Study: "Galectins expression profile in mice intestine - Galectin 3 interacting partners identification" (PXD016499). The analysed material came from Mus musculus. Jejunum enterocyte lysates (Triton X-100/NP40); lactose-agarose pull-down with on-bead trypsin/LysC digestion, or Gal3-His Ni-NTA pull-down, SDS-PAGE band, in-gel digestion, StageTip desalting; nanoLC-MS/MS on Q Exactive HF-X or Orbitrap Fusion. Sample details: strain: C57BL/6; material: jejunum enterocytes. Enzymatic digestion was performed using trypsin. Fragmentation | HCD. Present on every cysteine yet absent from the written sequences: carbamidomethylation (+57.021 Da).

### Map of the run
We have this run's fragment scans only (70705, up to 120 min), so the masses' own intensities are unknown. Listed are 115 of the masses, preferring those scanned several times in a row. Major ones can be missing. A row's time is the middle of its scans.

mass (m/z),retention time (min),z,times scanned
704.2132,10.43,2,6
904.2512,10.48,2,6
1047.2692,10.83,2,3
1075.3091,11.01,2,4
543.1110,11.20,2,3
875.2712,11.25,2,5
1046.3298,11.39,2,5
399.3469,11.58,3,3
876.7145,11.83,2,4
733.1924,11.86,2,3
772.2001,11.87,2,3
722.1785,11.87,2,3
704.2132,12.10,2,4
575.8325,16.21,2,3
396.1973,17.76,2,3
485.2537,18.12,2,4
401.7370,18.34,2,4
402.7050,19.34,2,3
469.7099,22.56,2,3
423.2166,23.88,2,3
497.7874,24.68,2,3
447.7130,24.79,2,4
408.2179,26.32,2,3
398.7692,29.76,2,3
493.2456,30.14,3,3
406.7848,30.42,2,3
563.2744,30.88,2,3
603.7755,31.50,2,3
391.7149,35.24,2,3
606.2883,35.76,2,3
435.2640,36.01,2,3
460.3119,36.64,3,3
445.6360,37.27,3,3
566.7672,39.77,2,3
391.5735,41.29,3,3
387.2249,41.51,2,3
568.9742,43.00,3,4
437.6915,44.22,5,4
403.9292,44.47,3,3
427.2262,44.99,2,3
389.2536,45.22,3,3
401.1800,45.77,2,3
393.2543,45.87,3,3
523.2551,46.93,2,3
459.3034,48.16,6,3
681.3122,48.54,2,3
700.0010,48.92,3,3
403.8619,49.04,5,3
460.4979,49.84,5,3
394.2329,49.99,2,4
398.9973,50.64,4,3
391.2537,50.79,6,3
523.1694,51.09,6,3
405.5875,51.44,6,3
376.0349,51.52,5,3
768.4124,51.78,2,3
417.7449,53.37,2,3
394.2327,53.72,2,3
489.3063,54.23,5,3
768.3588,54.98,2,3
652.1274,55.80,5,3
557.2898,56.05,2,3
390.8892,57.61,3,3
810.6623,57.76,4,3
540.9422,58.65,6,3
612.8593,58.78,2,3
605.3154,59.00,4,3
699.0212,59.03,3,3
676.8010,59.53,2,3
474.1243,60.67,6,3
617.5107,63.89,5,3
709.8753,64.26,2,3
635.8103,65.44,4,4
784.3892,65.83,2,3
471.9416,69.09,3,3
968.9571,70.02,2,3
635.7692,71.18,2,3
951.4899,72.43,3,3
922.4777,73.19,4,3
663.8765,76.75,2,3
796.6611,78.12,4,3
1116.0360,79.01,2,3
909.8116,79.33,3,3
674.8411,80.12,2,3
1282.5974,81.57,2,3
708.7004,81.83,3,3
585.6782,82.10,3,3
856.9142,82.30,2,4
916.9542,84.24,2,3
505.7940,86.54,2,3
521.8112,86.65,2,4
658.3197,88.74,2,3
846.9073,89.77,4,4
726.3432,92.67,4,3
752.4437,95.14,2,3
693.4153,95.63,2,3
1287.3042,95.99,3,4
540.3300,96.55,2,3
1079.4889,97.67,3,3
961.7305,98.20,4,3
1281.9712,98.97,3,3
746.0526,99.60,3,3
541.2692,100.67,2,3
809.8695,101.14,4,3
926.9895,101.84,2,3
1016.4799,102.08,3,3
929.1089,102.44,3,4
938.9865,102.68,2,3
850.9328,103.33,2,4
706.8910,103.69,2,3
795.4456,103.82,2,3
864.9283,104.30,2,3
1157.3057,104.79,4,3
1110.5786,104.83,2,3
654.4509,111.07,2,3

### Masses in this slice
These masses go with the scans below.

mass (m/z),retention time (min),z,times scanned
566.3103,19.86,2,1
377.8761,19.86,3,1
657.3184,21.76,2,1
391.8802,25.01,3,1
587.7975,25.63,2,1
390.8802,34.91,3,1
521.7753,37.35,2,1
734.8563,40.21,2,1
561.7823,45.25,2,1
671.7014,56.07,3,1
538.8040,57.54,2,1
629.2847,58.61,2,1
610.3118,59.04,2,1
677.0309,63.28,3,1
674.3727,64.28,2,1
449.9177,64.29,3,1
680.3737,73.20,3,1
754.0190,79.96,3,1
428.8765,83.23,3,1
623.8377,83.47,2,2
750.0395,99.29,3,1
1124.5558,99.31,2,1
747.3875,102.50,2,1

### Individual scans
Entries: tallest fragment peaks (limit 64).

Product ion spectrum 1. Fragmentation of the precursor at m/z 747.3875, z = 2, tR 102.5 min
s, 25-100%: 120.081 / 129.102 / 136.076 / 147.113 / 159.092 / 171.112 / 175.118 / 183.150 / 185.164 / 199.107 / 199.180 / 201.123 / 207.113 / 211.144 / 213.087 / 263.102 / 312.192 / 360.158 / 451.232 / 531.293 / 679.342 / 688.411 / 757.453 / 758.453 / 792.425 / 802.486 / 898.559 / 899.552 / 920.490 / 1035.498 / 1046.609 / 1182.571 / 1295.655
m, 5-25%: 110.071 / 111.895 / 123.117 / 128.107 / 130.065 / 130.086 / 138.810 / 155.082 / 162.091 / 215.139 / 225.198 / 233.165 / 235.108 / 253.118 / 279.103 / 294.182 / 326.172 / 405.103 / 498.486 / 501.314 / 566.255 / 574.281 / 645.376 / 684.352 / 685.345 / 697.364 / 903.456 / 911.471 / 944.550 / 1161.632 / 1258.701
Likeliest peptide: TPLFDQIIDM[Dioxidation]LR
Estimated probability: 0.85
Alternatives: none found
Peak labels:
120.081 → immonium F
171.112 → a2+
175.118 → y1+
199.107 → b2+
294.182 → b3-H2O+
312.192 → b3+
451.232 → y3+
566.255 → y4+
574.281 → b5+
679.342 → y5+
792.425 → y6+
903.456 → y7-NH3+
911.471 → b8-NH3+
920.490 → y7+
1035.498 → y8+
1182.571 → y9+
1295.655 → y10+

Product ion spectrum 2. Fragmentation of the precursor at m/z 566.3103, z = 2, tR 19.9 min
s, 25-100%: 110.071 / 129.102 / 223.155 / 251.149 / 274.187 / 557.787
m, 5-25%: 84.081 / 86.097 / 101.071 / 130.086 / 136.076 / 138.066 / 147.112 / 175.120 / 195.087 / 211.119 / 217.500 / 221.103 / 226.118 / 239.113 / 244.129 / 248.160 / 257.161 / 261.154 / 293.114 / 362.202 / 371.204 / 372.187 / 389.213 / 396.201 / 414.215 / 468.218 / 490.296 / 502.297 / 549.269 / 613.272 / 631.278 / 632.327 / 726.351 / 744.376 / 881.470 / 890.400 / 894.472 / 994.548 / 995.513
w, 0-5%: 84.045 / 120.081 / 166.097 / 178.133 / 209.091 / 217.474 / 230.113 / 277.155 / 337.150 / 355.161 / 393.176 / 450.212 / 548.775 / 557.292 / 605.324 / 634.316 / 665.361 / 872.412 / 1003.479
Likeliest peptide: HIYIDKNTK
Estimated probability: 0.99
Alternatives: none found
Peak labels:
84.081 → immonium K-NH3
86.097 → immonium L/I
110.071 → immonium H
129.102 → y1-H2O+
130.086 → y1-NH3+
136.076 → immonium Y
147.112 → y1+
223.155 → a2+
244.129 → internal-DK
248.160 → y2+
251.149 → b2+
277.155 → internal-IY
362.202 → y3+
396.201 → b3-H2O+
414.215 → b3+
490.296 → y4+
605.324 → y5+
881.470 → y7+
994.548 → y8+

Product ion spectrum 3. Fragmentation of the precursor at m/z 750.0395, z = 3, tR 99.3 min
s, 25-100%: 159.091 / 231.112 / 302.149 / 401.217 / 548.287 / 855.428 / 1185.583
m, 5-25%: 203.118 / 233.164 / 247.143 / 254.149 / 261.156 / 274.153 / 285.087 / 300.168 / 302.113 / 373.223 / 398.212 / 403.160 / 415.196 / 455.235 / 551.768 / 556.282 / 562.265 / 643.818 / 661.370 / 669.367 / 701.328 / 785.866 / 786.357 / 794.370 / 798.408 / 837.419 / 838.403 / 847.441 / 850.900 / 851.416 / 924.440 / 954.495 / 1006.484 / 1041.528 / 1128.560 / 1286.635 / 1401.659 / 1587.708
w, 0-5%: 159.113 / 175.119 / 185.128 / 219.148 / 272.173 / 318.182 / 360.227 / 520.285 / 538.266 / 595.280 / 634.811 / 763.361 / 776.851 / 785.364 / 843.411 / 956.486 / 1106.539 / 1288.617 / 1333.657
Likeliest peptide: [Delta:H(2)C(2)]-FGAVFLWDTGSSVGEITGHNK
Estimated probability: 0.90
Alternatives: none found
Peak labels:
159.091 → immonium W
203.118 → a2+
219.148 → internal-VF-CO
231.112 → b2+
247.143 → internal-VF
261.156 → y2+
272.173 → internal-LW-CO
274.153 → a3+
300.168 → internal-LW
302.113 → internal-WD
302.149 → b3+
318.182 → internal-AVF
360.227 → internal-VFL
373.223 → a4+
398.212 → y3+
401.217 → b4+
403.160 → internal-WDT
415.196 → internal-LWD
455.235 → y4+
538.266 → y5-H2O+
548.287 → b5+
556.282 → y5+
562.265 → internal-FLWD
634.811 → y13-H2O++
643.818 → y13++
661.370 → b6+
669.367 → y6+
701.328 → y14++
785.364 → y15-H2O++
785.866 → y15-NH3++
794.370 → y15++
798.408 → y7+
837.419 → y8-H2O+
838.403 → y8-NH3+
847.441 → b7+
855.428 → y8+
924.440 → y17++
954.495 → y9+
1041.528 → y10+
1128.560 → y11+
1185.583 → y12+
1286.635 → y13+
1401.659 → y14+

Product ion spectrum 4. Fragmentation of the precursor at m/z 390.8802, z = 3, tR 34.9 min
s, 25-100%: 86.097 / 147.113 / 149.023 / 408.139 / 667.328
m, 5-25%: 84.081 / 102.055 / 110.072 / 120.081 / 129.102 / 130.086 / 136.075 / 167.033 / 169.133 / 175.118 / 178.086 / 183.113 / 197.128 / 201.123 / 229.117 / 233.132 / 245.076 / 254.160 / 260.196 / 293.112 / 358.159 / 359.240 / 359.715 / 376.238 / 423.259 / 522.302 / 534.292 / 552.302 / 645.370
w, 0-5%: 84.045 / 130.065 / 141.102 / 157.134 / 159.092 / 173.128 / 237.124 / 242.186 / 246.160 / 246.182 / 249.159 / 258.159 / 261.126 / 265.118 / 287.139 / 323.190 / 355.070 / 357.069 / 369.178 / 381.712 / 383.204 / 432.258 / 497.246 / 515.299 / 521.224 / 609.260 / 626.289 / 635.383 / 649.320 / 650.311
Likeliest peptide: RPENELWVK
Estimated probability: 0.99
Alternatives: none found
Peak labels:
84.045 → immonium E-H2O
84.081 → immonium K-NH3
86.097 → immonium L/I
102.055 → immonium E
129.102 → y1-H2O+
130.086 → y1-NH3+
147.113 → y1+
159.092 → immonium W
246.182 → y2+
254.160 → b2+
383.204 → b3+
432.258 → y3+
497.246 → b4+
609.260 → b5-NH3+
626.289 → b5+

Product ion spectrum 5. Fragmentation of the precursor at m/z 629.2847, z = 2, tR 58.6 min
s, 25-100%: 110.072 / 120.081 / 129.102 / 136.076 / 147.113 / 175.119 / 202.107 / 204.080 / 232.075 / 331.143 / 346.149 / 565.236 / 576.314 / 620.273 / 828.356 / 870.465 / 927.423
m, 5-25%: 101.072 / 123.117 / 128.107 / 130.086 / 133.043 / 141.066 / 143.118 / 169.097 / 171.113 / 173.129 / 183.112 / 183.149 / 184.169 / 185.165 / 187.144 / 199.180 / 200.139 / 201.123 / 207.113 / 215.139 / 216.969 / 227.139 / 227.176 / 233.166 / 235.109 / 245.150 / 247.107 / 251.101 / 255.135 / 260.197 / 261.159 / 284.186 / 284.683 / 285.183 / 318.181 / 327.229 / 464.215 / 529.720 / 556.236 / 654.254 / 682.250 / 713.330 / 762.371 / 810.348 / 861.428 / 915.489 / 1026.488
Likeliest peptide: CAVVDVPFGGAK and a calcium ion in place of two protons (+37.947 Da), position not fixed by the fragments
Estimated probability: 0.40
Alternatives: none found
Peak labels:
120.081 → immonium F
129.102 → y1-H2O+
130.086 → y1-NH3+
133.043 → a1+
147.113 → y1+
200.139 → y2-H2O+
201.123 → y2-NH3+
204.080 → a2+
232.075 → b2+
331.143 → b3+
464.215 → y9++
576.314 → y6+
620.273 → precursor-H2O++
654.254 → a6+
682.250 → b6+
810.348 → y8-H2O+
828.356 → y8+
927.423 → y9+
1026.488 → y10+

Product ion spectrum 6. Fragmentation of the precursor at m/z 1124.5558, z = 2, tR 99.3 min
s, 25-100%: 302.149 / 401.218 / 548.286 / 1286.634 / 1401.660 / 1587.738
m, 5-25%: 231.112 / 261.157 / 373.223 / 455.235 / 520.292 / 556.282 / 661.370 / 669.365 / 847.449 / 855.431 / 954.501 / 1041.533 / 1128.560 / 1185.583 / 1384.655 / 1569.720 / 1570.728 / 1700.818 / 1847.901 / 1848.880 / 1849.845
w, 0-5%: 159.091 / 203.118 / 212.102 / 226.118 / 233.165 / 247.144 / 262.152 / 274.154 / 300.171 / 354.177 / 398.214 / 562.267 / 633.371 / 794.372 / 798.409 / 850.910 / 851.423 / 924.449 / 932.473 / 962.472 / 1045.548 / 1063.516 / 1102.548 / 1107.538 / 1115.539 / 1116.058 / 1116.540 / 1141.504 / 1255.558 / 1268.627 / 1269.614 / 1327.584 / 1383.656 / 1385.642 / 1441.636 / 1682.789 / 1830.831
The same neutral mass as scan 3, in a different charge state and at about the same time. Shared peaks include that scan's y9+, y10+, y11+, y12+, y13+, y14+, y15++ and y17++.
Likeliest peptide: [Delta:H(2)C(2)]-FGAVFLWDTGSSVGEITGHNK
Estimated probability: 0.90
Alternatives: none found
Peak labels:
159.091 → immonium W
203.118 → a2+
231.112 → b2+
247.144 → internal-VF
261.157 → y2+
274.154 → a3+
300.171 → internal-LW
302.149 → b3+
373.223 → a4+
398.214 → y3+
401.218 → b4+
455.235 → y4+
520.292 → a5+
548.286 → b5+
556.282 → y5+
562.267 → internal-FLWD
633.371 → a6+
661.370 → b6+
669.365 → y6+
794.372 → y15++
798.409 → y7+
847.449 → b7+
850.910 → y16++
855.431 → y8+
924.449 → y17++
954.501 → y9+
962.472 → b8+
1041.533 → y10+
1063.516 → b9+
1115.539 → precursor-H2O++
1128.560 → y11+
1185.583 → y12+
1268.627 → y13-H2O+
1269.614 → y13-NH3+
1286.634 → y13+
1383.656 → y14-H2O+
1384.655 → y14-H2O+ iso1
1401.660 → y14+
1569.720 → y15-H2O+
1570.728 → y15-H2O+ iso1
1587.738 → y15+
1700.818 → y16+
1847.901 → y17+

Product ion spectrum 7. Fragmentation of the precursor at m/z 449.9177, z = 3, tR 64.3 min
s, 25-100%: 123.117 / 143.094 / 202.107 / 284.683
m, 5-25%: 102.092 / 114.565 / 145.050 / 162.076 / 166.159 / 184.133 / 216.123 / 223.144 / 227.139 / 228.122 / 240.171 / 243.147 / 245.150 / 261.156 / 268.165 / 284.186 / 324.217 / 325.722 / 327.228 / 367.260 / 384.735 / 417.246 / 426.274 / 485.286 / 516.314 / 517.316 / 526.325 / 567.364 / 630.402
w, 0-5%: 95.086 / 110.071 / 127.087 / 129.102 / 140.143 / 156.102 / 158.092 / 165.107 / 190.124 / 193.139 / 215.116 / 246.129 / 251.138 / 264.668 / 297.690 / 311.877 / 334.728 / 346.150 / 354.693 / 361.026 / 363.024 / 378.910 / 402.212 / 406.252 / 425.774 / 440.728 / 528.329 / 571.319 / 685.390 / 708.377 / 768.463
Likeliest peptide: NALDILHAEVPR
Estimated probability: 0.60
Alternatives: none found
Peak labels:
110.071 → immonium H
158.092 → a2+
354.693 → y6++
571.319 → y5+
708.377 → y6+

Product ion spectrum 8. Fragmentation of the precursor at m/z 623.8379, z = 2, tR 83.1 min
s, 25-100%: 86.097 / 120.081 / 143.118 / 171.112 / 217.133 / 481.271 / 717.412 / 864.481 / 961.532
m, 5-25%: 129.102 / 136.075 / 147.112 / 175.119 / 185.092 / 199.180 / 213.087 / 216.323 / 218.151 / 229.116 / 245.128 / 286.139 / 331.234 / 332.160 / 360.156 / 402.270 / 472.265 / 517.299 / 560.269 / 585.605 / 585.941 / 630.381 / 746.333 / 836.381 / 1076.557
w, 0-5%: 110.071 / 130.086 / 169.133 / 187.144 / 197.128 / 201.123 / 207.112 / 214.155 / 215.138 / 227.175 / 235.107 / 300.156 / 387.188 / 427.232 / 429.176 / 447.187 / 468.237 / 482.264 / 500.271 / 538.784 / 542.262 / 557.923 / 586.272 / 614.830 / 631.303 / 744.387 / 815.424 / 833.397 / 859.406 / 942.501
Likeliest peptide: GIDPFSLDALAK
Estimated probability: 0.99
Alternatives: none found
Peak labels:
86.097 → immonium L/I
120.081 → immonium F
129.102 → y1-H2O+
130.086 → y1-NH3+
143.118 → a2+
147.112 → y1+
171.112 → b2+
185.092 → internal-DP-CO
201.123 → y2-NH3+
207.112 → internal-FS-CO
213.087 → internal-DP
217.133 → internal-PF-CO
218.151 → y2+
229.116 → internal-ID
235.107 → internal-FS
245.128 → internal-PF
286.139 → b3+
300.156 → internal-LDA
331.234 → y3+
332.160 → internal-PFS
360.156 → internal-DPF
387.188 → internal-SLDA
402.270 → y4+
447.187 → internal-DPFS
472.265 → y9-H2O++
481.271 → y9++
500.271 → y5-NH3+
517.299 → y5+
538.784 → y10++
560.269 → internal-PFSLD
614.830 → precursor-H2O++
630.381 → y6+
631.303 → internal-PFSLDA
717.412 → y7+
864.481 → y8+
961.532 → y9+
1076.557 → y10+

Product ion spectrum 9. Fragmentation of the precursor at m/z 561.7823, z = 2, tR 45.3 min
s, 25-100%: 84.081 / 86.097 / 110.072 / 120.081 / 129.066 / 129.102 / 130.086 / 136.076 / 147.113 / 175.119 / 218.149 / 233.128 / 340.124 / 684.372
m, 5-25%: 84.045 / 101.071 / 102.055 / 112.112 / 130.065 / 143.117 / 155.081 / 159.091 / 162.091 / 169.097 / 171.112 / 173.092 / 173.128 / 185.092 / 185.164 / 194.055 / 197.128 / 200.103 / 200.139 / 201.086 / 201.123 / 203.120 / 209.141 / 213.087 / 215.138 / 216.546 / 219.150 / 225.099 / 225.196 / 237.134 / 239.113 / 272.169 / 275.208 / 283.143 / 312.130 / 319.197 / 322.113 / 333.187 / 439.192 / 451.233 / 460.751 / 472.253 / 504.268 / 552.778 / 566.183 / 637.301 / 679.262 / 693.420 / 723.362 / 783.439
Likeliest peptide: N[Deamidated]SHVFFATAK
Estimated probability: 0.99
Alternatives: none found
Peak labels:
84.081 → immonium K-NH3
110.072 → immonium H
120.081 → immonium F
129.102 → y1-H2O+
130.086 → y1-NH3+
147.113 → y1+
200.139 → y2-H2O+
201.123 → y2-NH3+
218.149 → y2+
312.130 → a3+
319.197 → y3+
322.113 → b3-H2O+
340.124 → b3+
439.192 → b4+
460.751 → y8++
504.268 → y9++
552.778 → precursor-H2O++
684.372 → y6+
783.439 → y7+

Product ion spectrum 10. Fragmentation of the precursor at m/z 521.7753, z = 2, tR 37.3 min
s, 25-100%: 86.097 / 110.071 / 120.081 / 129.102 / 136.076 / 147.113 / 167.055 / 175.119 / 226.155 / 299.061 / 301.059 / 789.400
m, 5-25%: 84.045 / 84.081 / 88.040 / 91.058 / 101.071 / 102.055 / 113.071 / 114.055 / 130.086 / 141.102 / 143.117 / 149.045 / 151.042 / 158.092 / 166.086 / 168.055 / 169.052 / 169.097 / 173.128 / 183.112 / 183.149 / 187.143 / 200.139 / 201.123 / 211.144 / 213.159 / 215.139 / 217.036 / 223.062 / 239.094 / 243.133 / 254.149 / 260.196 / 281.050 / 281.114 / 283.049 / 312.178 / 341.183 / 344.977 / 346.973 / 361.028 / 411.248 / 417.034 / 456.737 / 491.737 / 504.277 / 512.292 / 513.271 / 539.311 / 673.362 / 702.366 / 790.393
Likeliest peptide: [Delta:H(2)C(2)]-NLSYQVHR
Estimated probability: 0.80
Alternatives: none found
Peak labels:
84.045 → immonium Q-NH3
86.097 → immonium L/I
101.071 → immonium Q
110.071 → immonium H
113.071 → a1+
136.076 → immonium Y
158.092 → y1-NH3+
175.119 → y1+
226.155 → a2+
254.149 → b2+
312.178 → y2+
341.183 → b3+
411.248 → y3+
513.271 → precursor-NH3++
539.311 → y4+
702.366 → y5+
789.400 → y6+

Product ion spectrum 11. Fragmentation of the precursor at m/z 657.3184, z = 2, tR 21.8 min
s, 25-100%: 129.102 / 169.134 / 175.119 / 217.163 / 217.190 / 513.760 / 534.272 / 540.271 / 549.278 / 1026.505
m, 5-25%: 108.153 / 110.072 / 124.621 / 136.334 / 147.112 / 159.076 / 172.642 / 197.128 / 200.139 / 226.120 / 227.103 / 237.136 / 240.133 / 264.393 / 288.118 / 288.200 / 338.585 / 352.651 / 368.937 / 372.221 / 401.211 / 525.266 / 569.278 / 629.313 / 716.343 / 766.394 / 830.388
Likeliest peptide: TGEPVNSGHM[Oxidation]IR
Estimated probability: 0.99
Alternatives: none found
Peak labels:
110.072 → immonium H
159.076 → b2+
175.119 → y1+
288.118 → b3+
288.200 → y2+
513.760 → y9++
569.278 → y10-H2O++
629.313 → y5+
716.343 → y6+
766.394 → y7-CH4SO+
830.388 → y7+
1026.505 → y9+

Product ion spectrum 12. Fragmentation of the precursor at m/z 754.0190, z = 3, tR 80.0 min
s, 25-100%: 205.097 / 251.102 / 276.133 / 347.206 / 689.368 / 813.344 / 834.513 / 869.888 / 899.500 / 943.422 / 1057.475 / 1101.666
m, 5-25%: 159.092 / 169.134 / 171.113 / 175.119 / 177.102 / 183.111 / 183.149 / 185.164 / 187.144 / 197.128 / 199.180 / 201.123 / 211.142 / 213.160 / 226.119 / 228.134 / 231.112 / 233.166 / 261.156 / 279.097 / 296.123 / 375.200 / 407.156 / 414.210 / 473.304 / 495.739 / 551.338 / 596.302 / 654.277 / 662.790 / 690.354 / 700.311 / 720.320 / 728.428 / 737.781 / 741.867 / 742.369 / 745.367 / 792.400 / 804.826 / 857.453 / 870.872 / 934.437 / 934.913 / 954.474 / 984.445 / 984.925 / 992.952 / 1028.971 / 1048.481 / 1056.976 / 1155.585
Likeliest peptide: FGAVFLWDTGSSVGEITGHNK with a potassium ion in place of a proton (+37.956 Da) (unlocalised)
Estimated probability: 0.90
Alternatives: none found
Peak labels:
159.092 → immonium W
177.102 → a2+
205.097 → b2+
228.134 → internal-GAV
261.156 → y2+
276.133 → b3+
347.206 → a4+
375.200 → b4+
654.277 → y13-NH3++
662.790 → y13++
720.320 → y14++
804.826 → y15-NH3++
813.344 → y15++
869.888 → y16++
934.437 → y17-H2O++
934.913 → y17-NH3++
943.422 → y17++
984.445 → y18-NH3++
992.952 → y18++
1048.481 → b20-H2O++
1056.976 → y20++
1057.475 → b20++

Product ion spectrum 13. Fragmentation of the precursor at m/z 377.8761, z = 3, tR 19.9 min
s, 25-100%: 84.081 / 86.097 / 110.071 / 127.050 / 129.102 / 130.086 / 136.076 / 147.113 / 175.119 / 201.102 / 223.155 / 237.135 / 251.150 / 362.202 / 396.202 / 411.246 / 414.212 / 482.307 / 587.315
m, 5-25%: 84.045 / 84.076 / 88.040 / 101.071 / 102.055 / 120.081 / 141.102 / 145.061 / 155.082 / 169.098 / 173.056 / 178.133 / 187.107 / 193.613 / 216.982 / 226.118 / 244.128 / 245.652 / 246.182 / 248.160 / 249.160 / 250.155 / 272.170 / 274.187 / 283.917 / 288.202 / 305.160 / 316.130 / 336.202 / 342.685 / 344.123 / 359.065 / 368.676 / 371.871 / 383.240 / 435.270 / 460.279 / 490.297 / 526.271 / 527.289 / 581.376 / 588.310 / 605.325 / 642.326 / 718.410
Same neutral mass as scan 2, at another charge and at about the same time. Recurring here: that scan's b2+, b3+, y1+, y2+, y3+, y4+ and y5+.
Likeliest peptide: HIYIDKNTK
Estimated probability: 0.99
Alternatives: none found
Peak labels:
84.081 → immonium K-NH3
86.097 → immonium L/I
88.040 → immonium D
110.071 → immonium H
129.102 → y1-H2O+
130.086 → y1-NH3+
136.076 → immonium Y
147.113 → y1+
223.155 → a2+
244.128 → internal-DK
245.652 → y4++
248.160 → y2+
251.150 → b2+
362.202 → y3+
371.871 → precursor-H2O+++
396.202 → b3-H2O+
414.212 → b3+
490.297 → y4+
587.315 → y5-H2O+
605.325 → y5+
642.326 → b5+
718.410 → y6+

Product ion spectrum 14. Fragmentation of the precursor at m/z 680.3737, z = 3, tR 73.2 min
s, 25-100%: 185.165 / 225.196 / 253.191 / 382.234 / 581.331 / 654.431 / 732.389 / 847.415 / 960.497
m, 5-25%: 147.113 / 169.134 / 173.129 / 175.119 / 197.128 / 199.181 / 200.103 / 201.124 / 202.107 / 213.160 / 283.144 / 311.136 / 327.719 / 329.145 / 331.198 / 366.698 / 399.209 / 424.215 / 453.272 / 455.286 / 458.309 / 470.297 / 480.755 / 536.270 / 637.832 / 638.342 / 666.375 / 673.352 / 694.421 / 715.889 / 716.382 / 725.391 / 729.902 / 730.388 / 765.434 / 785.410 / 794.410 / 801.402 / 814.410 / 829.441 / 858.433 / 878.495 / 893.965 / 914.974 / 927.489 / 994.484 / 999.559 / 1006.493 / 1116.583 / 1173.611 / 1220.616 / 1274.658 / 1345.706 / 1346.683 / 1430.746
Likeliest peptide: [Delta:H(2)C(2)]-LLEAQIATGGVIDPVHSHR
Estimated probability: 0.90
Alternatives: none found
Peak labels:
169.134 → internal-PV-CO
175.119 → y1+
185.165 → internal-VI-CO
197.128 → internal-PV
200.103 → internal-AQ
213.160 → internal-VI
225.196 → a2+
253.191 → b2+
311.136 → internal-EAQ-H2O
329.145 → internal-EAQ
366.698 → y6++
382.234 → b3+
399.209 → y3+
424.215 → y7++
453.272 → b4+
480.755 → y8++
536.270 → y4+
581.331 → b5+
637.832 → y12++
673.352 → y13++
694.421 → b6+
729.902 → y14++
732.389 → y6+
785.410 → y15-NH3++
829.441 → y16++
847.415 → y7+
893.965 → y17++
960.497 → y8+
1116.583 → y10+
1173.611 → y11+
1274.658 → y12+
1345.706 → y13+

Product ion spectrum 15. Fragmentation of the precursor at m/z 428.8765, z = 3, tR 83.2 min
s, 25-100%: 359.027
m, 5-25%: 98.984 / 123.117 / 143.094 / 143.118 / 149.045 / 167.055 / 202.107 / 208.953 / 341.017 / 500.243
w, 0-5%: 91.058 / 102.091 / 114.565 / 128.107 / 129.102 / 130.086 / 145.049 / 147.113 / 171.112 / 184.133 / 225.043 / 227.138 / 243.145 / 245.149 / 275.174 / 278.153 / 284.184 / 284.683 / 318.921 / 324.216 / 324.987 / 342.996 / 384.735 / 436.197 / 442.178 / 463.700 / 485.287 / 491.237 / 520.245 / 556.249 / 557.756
Likeliest peptide: GIDPFSLDALAK and a calcium ion in place of two protons (+37.947 Da), position not fixed by the fragments
Estimated probability: 0.40
Alternatives: none found
Peak labels:
129.102 → y1-H2O+
130.086 → y1-NH3+
143.118 → a2+
147.113 → y1+
171.112 → b2+
491.237 → y9-H2O++
500.243 → y9++
557.756 → y10++

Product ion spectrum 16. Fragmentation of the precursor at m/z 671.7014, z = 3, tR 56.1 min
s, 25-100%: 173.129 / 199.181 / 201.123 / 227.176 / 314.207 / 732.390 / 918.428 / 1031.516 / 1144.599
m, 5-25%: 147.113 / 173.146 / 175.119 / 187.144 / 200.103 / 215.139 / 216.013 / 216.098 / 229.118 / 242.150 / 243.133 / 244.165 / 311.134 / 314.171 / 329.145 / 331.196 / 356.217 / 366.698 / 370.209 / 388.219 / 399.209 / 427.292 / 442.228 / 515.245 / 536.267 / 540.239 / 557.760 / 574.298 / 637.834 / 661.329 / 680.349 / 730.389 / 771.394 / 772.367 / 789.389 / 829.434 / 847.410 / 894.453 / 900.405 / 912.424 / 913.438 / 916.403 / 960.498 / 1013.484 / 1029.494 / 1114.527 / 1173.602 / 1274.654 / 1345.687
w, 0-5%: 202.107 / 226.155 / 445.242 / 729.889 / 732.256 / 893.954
Against scan 14, this peptide measures about 26.02 Da lighter. The peaks in common include scan 14's y8+, y11+, y12+, y12++, y13+, y14++, y16++ and y17++. Moved by the same mass: that scan's b2+ to 227.176, b3+ to 356.217.
Likeliest peptide: LLEAQIATGGVIDPVHSHR
Estimated probability: 0.99
Alternatives: none found
Peak labels:
175.119 → y1+
199.181 → a2+
216.098 → internal-TGG
227.176 → b2+
311.134 → internal-EAQ-H2O
314.171 → internal-LEA
329.145 → internal-EAQ
356.217 → b3+
366.698 → y6++
399.209 → y3+
442.228 → internal-LEAQ
536.267 → y4+
637.834 → y12++
729.889 → y14++
732.390 → y6+
829.434 → y16++
847.410 → y7+
893.954 → y17++
894.453 → y17++ iso1
960.498 → y8+
1173.602 → y11+
1274.654 → y12+
1345.687 → y13+

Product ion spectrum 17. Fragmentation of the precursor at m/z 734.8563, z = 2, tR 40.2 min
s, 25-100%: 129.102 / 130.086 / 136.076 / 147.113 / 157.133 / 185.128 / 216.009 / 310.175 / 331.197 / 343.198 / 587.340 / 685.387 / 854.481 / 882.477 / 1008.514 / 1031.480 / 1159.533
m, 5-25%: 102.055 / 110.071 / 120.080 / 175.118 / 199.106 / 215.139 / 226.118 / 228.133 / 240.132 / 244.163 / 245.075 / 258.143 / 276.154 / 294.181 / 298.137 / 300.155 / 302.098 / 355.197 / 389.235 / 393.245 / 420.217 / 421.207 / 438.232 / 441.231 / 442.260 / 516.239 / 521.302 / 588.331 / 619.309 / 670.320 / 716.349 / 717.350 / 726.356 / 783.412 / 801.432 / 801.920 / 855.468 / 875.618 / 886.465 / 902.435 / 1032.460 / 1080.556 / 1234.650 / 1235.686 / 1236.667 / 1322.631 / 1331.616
Likeliest peptide: SREVFDPAEQYK
Estimated probability: 0.90
Alternatives: none found
Peak labels:
102.055 → immonium E
120.080 → immonium F
129.102 → y1-H2O+
130.086 → y1-NH3+
136.076 → immonium Y
147.113 → y1+
298.137 → internal-PAE
310.175 → y2+
421.207 → y3-NH3+
438.232 → y3+
516.239 → b9++
619.309 → b5+
717.350 → y6-H2O+
902.435 → b8+
1031.480 → b9+
1159.533 → b10+
Probably co-isolated: AIDEGLTAGHPQGPAVPEKPSK/3 at m/z 733.72, with b2+ 185.128, b3+ 300.155, y3+ 331.197, y5+ 588.331, y6+ 685.387

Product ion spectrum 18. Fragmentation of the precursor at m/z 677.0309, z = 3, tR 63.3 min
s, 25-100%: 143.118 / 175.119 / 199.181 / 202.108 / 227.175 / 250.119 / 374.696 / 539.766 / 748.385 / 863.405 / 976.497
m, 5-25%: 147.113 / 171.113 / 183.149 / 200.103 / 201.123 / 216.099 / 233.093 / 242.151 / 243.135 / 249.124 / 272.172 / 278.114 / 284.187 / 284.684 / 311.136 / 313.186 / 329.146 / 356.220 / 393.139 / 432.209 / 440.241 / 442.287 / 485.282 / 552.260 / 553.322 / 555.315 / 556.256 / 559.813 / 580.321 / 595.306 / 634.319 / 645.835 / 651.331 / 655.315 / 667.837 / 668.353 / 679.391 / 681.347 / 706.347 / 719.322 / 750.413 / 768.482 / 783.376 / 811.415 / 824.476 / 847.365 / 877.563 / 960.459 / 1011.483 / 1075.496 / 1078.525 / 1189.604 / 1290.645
Likeliest peptide: LLEAQIATGGVIDPVH[Oxidation]SHR
Estimated probability: 0.35
Alternatives: LLEAQIATGGVIDPVHSH[Oxidation]R 0.35
Too few site-determining ions to place the modification firmly.
Peak labels for the leading candidate:
175.119 → y1+
199.181 → a2+
216.099 → internal-TGG
227.175 → b2+
311.136 → internal-EAQ-H2O
313.186 → internal-AQI
329.146 → internal-EAQ
356.220 → b3+
374.696 → y6++
432.209 → y7++
552.260 → y4+
555.315 → b5+
595.306 → y11++
645.835 → y12++
651.331 → y5+
681.347 → y13++
748.385 → y6+
863.405 → y7+
976.497 → y8+
1189.604 → y11+
1290.645 → y12+

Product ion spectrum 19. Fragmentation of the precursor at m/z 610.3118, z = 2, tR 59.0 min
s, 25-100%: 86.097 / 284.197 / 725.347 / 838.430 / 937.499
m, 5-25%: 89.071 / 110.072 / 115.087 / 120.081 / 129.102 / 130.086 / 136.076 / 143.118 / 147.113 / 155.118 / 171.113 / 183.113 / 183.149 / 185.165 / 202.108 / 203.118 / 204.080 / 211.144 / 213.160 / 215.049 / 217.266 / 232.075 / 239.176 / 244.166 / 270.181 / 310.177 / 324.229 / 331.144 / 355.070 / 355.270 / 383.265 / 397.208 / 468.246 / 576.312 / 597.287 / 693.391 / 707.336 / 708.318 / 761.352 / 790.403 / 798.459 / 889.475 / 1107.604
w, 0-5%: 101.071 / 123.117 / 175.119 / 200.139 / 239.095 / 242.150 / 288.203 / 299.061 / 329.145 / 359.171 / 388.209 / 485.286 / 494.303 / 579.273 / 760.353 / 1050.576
Likeliest peptide: CAVVDVPFGGAK
Estimated probability: 0.90
Alternatives: none found
Peak labels:
120.081 → immonium F
129.102 → y1-H2O+
130.086 → y1-NH3+
147.113 → y1+
200.139 → y2-H2O+
204.080 → a2+
232.075 → b2+
331.144 → b3+
576.312 → y6+
790.403 → y8+
889.475 → y9+
Probably co-isolated: LGIVLQEASYK/2 at m/z 610.85, with b2+ 171.113, b3+ 284.197, y2+ 310.177, b4+ 383.265, y3+ 397.208, y4+ 468.246, y5+ 597.287, y6+ 725.347, y7+ 838.430, y8+ 937.499, y9+ 1050.576, y10+ 1107.604

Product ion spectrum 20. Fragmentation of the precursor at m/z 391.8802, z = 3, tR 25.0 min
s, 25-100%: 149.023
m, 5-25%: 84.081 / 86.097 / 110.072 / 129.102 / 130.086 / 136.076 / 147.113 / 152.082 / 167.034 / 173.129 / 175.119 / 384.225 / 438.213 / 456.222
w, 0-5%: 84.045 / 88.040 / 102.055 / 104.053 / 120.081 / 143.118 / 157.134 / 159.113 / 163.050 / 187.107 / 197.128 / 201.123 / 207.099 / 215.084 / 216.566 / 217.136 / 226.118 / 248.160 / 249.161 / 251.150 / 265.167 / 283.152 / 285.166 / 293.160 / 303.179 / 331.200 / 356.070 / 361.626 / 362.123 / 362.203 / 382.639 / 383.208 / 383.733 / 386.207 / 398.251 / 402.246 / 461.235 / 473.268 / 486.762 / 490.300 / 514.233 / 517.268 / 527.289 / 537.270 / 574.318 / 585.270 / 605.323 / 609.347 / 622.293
Against scan 13, this peptide measures about 42.01 Da heavier. The peaks in common include that scan's y1+, y2+, y3+, y4+ and y5+. Shifted by that mass: scan 13's b2+ to 293.160, b3+ to 456.222.
Likeliest peptide: [Acetyl]-HIYIDKNTK
Estimated probability: 0.85
Alternatives: none found
Peak labels:
84.081 → immonium K-NH3
86.097 → immonium L/I
88.040 → immonium D
110.072 → immonium H
129.102 → y1-H2O+
130.086 → y1-NH3+
136.076 → immonium Y
147.113 → y1+
152.082 → a1+
248.160 → y2+
265.167 → a2+
293.160 → b2+
362.203 → y3+
386.207 → precursor-NH3+++
438.213 → b3-H2O+
456.222 → b3+
473.268 → y4-NH3+
490.300 → y4+
605.323 → y5+

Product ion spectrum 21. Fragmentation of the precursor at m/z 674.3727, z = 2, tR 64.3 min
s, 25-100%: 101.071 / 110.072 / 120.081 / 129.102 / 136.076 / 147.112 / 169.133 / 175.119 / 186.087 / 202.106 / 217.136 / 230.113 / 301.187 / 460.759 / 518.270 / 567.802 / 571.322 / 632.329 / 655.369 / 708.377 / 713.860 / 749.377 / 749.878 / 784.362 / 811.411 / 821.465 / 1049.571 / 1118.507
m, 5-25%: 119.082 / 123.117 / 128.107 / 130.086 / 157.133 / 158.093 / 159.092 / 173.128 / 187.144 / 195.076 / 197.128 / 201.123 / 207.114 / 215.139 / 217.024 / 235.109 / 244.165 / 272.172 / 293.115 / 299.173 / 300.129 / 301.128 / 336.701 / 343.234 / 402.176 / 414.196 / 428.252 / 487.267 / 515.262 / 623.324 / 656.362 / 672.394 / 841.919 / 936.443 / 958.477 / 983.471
Likeliest peptide: NALDILHAEVPR
Estimated probability: 0.99
Alternatives: none found
Peak labels:
110.072 → immonium H
158.093 → a2+
175.119 → y1+
186.087 → b2+
272.172 → y2+
299.173 → b3+
414.196 → b4+
571.322 → y5+
708.377 → y6+
821.465 → y7+
1049.571 → y9+

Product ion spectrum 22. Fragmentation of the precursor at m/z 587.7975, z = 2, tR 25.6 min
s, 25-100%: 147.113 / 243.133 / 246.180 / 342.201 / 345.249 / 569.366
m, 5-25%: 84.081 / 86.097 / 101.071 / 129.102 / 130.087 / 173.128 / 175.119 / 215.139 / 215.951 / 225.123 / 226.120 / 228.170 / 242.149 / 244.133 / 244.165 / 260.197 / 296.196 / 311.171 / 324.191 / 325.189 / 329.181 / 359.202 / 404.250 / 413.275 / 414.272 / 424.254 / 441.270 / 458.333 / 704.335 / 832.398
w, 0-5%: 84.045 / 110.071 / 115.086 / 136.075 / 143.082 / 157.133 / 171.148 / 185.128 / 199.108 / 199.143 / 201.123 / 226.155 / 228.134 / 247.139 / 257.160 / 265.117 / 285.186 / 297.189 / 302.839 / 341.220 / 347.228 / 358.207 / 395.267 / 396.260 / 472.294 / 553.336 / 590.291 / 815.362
Likeliest peptide: AATVQNTMNPK
Estimated probability: 0.90
Alternatives: none found
Peak labels:
84.045 → immonium Q-NH3
84.081 → immonium K-NH3
101.071 → immonium Q
115.086 → a2+
129.102 → y1-H2O+
130.087 → y1-NH3+
143.082 → b2+
147.113 → y1+
226.120 → b3-H2O+
226.155 → y2-H2O+
244.133 → b3+
244.165 → y2+
325.189 → b4-H2O+
358.207 → y3+
590.291 → y5+
704.335 → y6+
815.362 → y7-NH3+
832.398 → y7+

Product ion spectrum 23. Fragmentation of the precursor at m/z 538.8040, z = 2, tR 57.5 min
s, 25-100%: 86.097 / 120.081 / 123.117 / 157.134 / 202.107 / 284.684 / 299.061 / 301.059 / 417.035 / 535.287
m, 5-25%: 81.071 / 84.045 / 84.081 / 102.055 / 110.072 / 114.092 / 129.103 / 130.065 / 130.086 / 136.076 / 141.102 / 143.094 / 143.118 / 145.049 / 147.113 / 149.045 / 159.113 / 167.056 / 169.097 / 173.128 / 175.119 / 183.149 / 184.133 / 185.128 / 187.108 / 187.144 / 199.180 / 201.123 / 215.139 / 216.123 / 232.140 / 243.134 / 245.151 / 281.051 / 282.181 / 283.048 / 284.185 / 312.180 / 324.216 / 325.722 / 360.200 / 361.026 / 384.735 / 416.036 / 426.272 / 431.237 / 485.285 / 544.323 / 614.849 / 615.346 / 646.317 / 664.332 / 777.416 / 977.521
Likeliest peptide: VSIIEPGSFK
Estimated probability: 0.99
Alternatives: none found
Peak labels:
84.045 → immonium E-H2O
84.081 → immonium K-NH3
86.097 → immonium L/I
102.055 → immonium E
120.081 → immonium F
129.103 → y1-H2O+
130.086 → y1-NH3+
147.113 → y1+
159.113 → a2+
169.097 → b2-H2O+
187.108 → b2+
282.181 → b3-H2O+
535.287 → y5+
646.317 → y6-H2O+
664.332 → y6+
777.416 → y7+

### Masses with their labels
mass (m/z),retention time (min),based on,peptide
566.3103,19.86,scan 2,HIYIDKNTK
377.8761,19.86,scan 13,HIYIDKNTK
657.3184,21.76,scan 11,TGEPVNSGHM[Oxidation]IR
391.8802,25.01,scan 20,[Acetyl]-HIYIDKNTK
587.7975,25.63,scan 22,AATVQNTMNPK
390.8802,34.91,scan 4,RPENELWVK
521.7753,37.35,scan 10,[Delta:H(2)C(2)]-NLSYQVHR (uncertain)
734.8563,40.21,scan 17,SREVFDPAEQYK
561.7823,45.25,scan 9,N[Deamidated]SHVFFATAK
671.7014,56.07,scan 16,LLEAQIATGGVIDPVHSHR
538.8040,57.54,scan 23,VSIIEPGSFK
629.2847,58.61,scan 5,CAVVDVPFGGAK + a calcium ion in place of two protons (+37.947 Da) (site open) (only a guess)
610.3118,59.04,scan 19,CAVVDVPFGGAK
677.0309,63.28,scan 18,LLEAQIATGGVIDPVH[Oxidation]SHR (only a guess)
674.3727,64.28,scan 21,NALDILHAEVPR
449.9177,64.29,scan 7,NALDILHAEVPR (uncertain)
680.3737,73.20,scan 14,[Delta:H(2)C(2)]-LLEAQIATGGVIDPVHSHR
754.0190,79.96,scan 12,"FGAVFLWDTGSSVGEITGHNK plus a potassium ion in place of a proton (+37.956 Da), site not determined"
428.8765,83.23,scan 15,GIDPFSLDALAK with a calcium ion in place of two protons (+37.947 Da); the site is not settled (only a guess)
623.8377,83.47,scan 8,GIDPFSLDALAK
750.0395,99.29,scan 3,[Delta:H(2)C(2)]-FGAVFLWDTGSSVGEITGHNK
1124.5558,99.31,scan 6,[Delta:H(2)C(2)]-FGAVFLWDTGSSVGEITGHNK
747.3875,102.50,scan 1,TPLFDQIIDM[Dioxidation]LR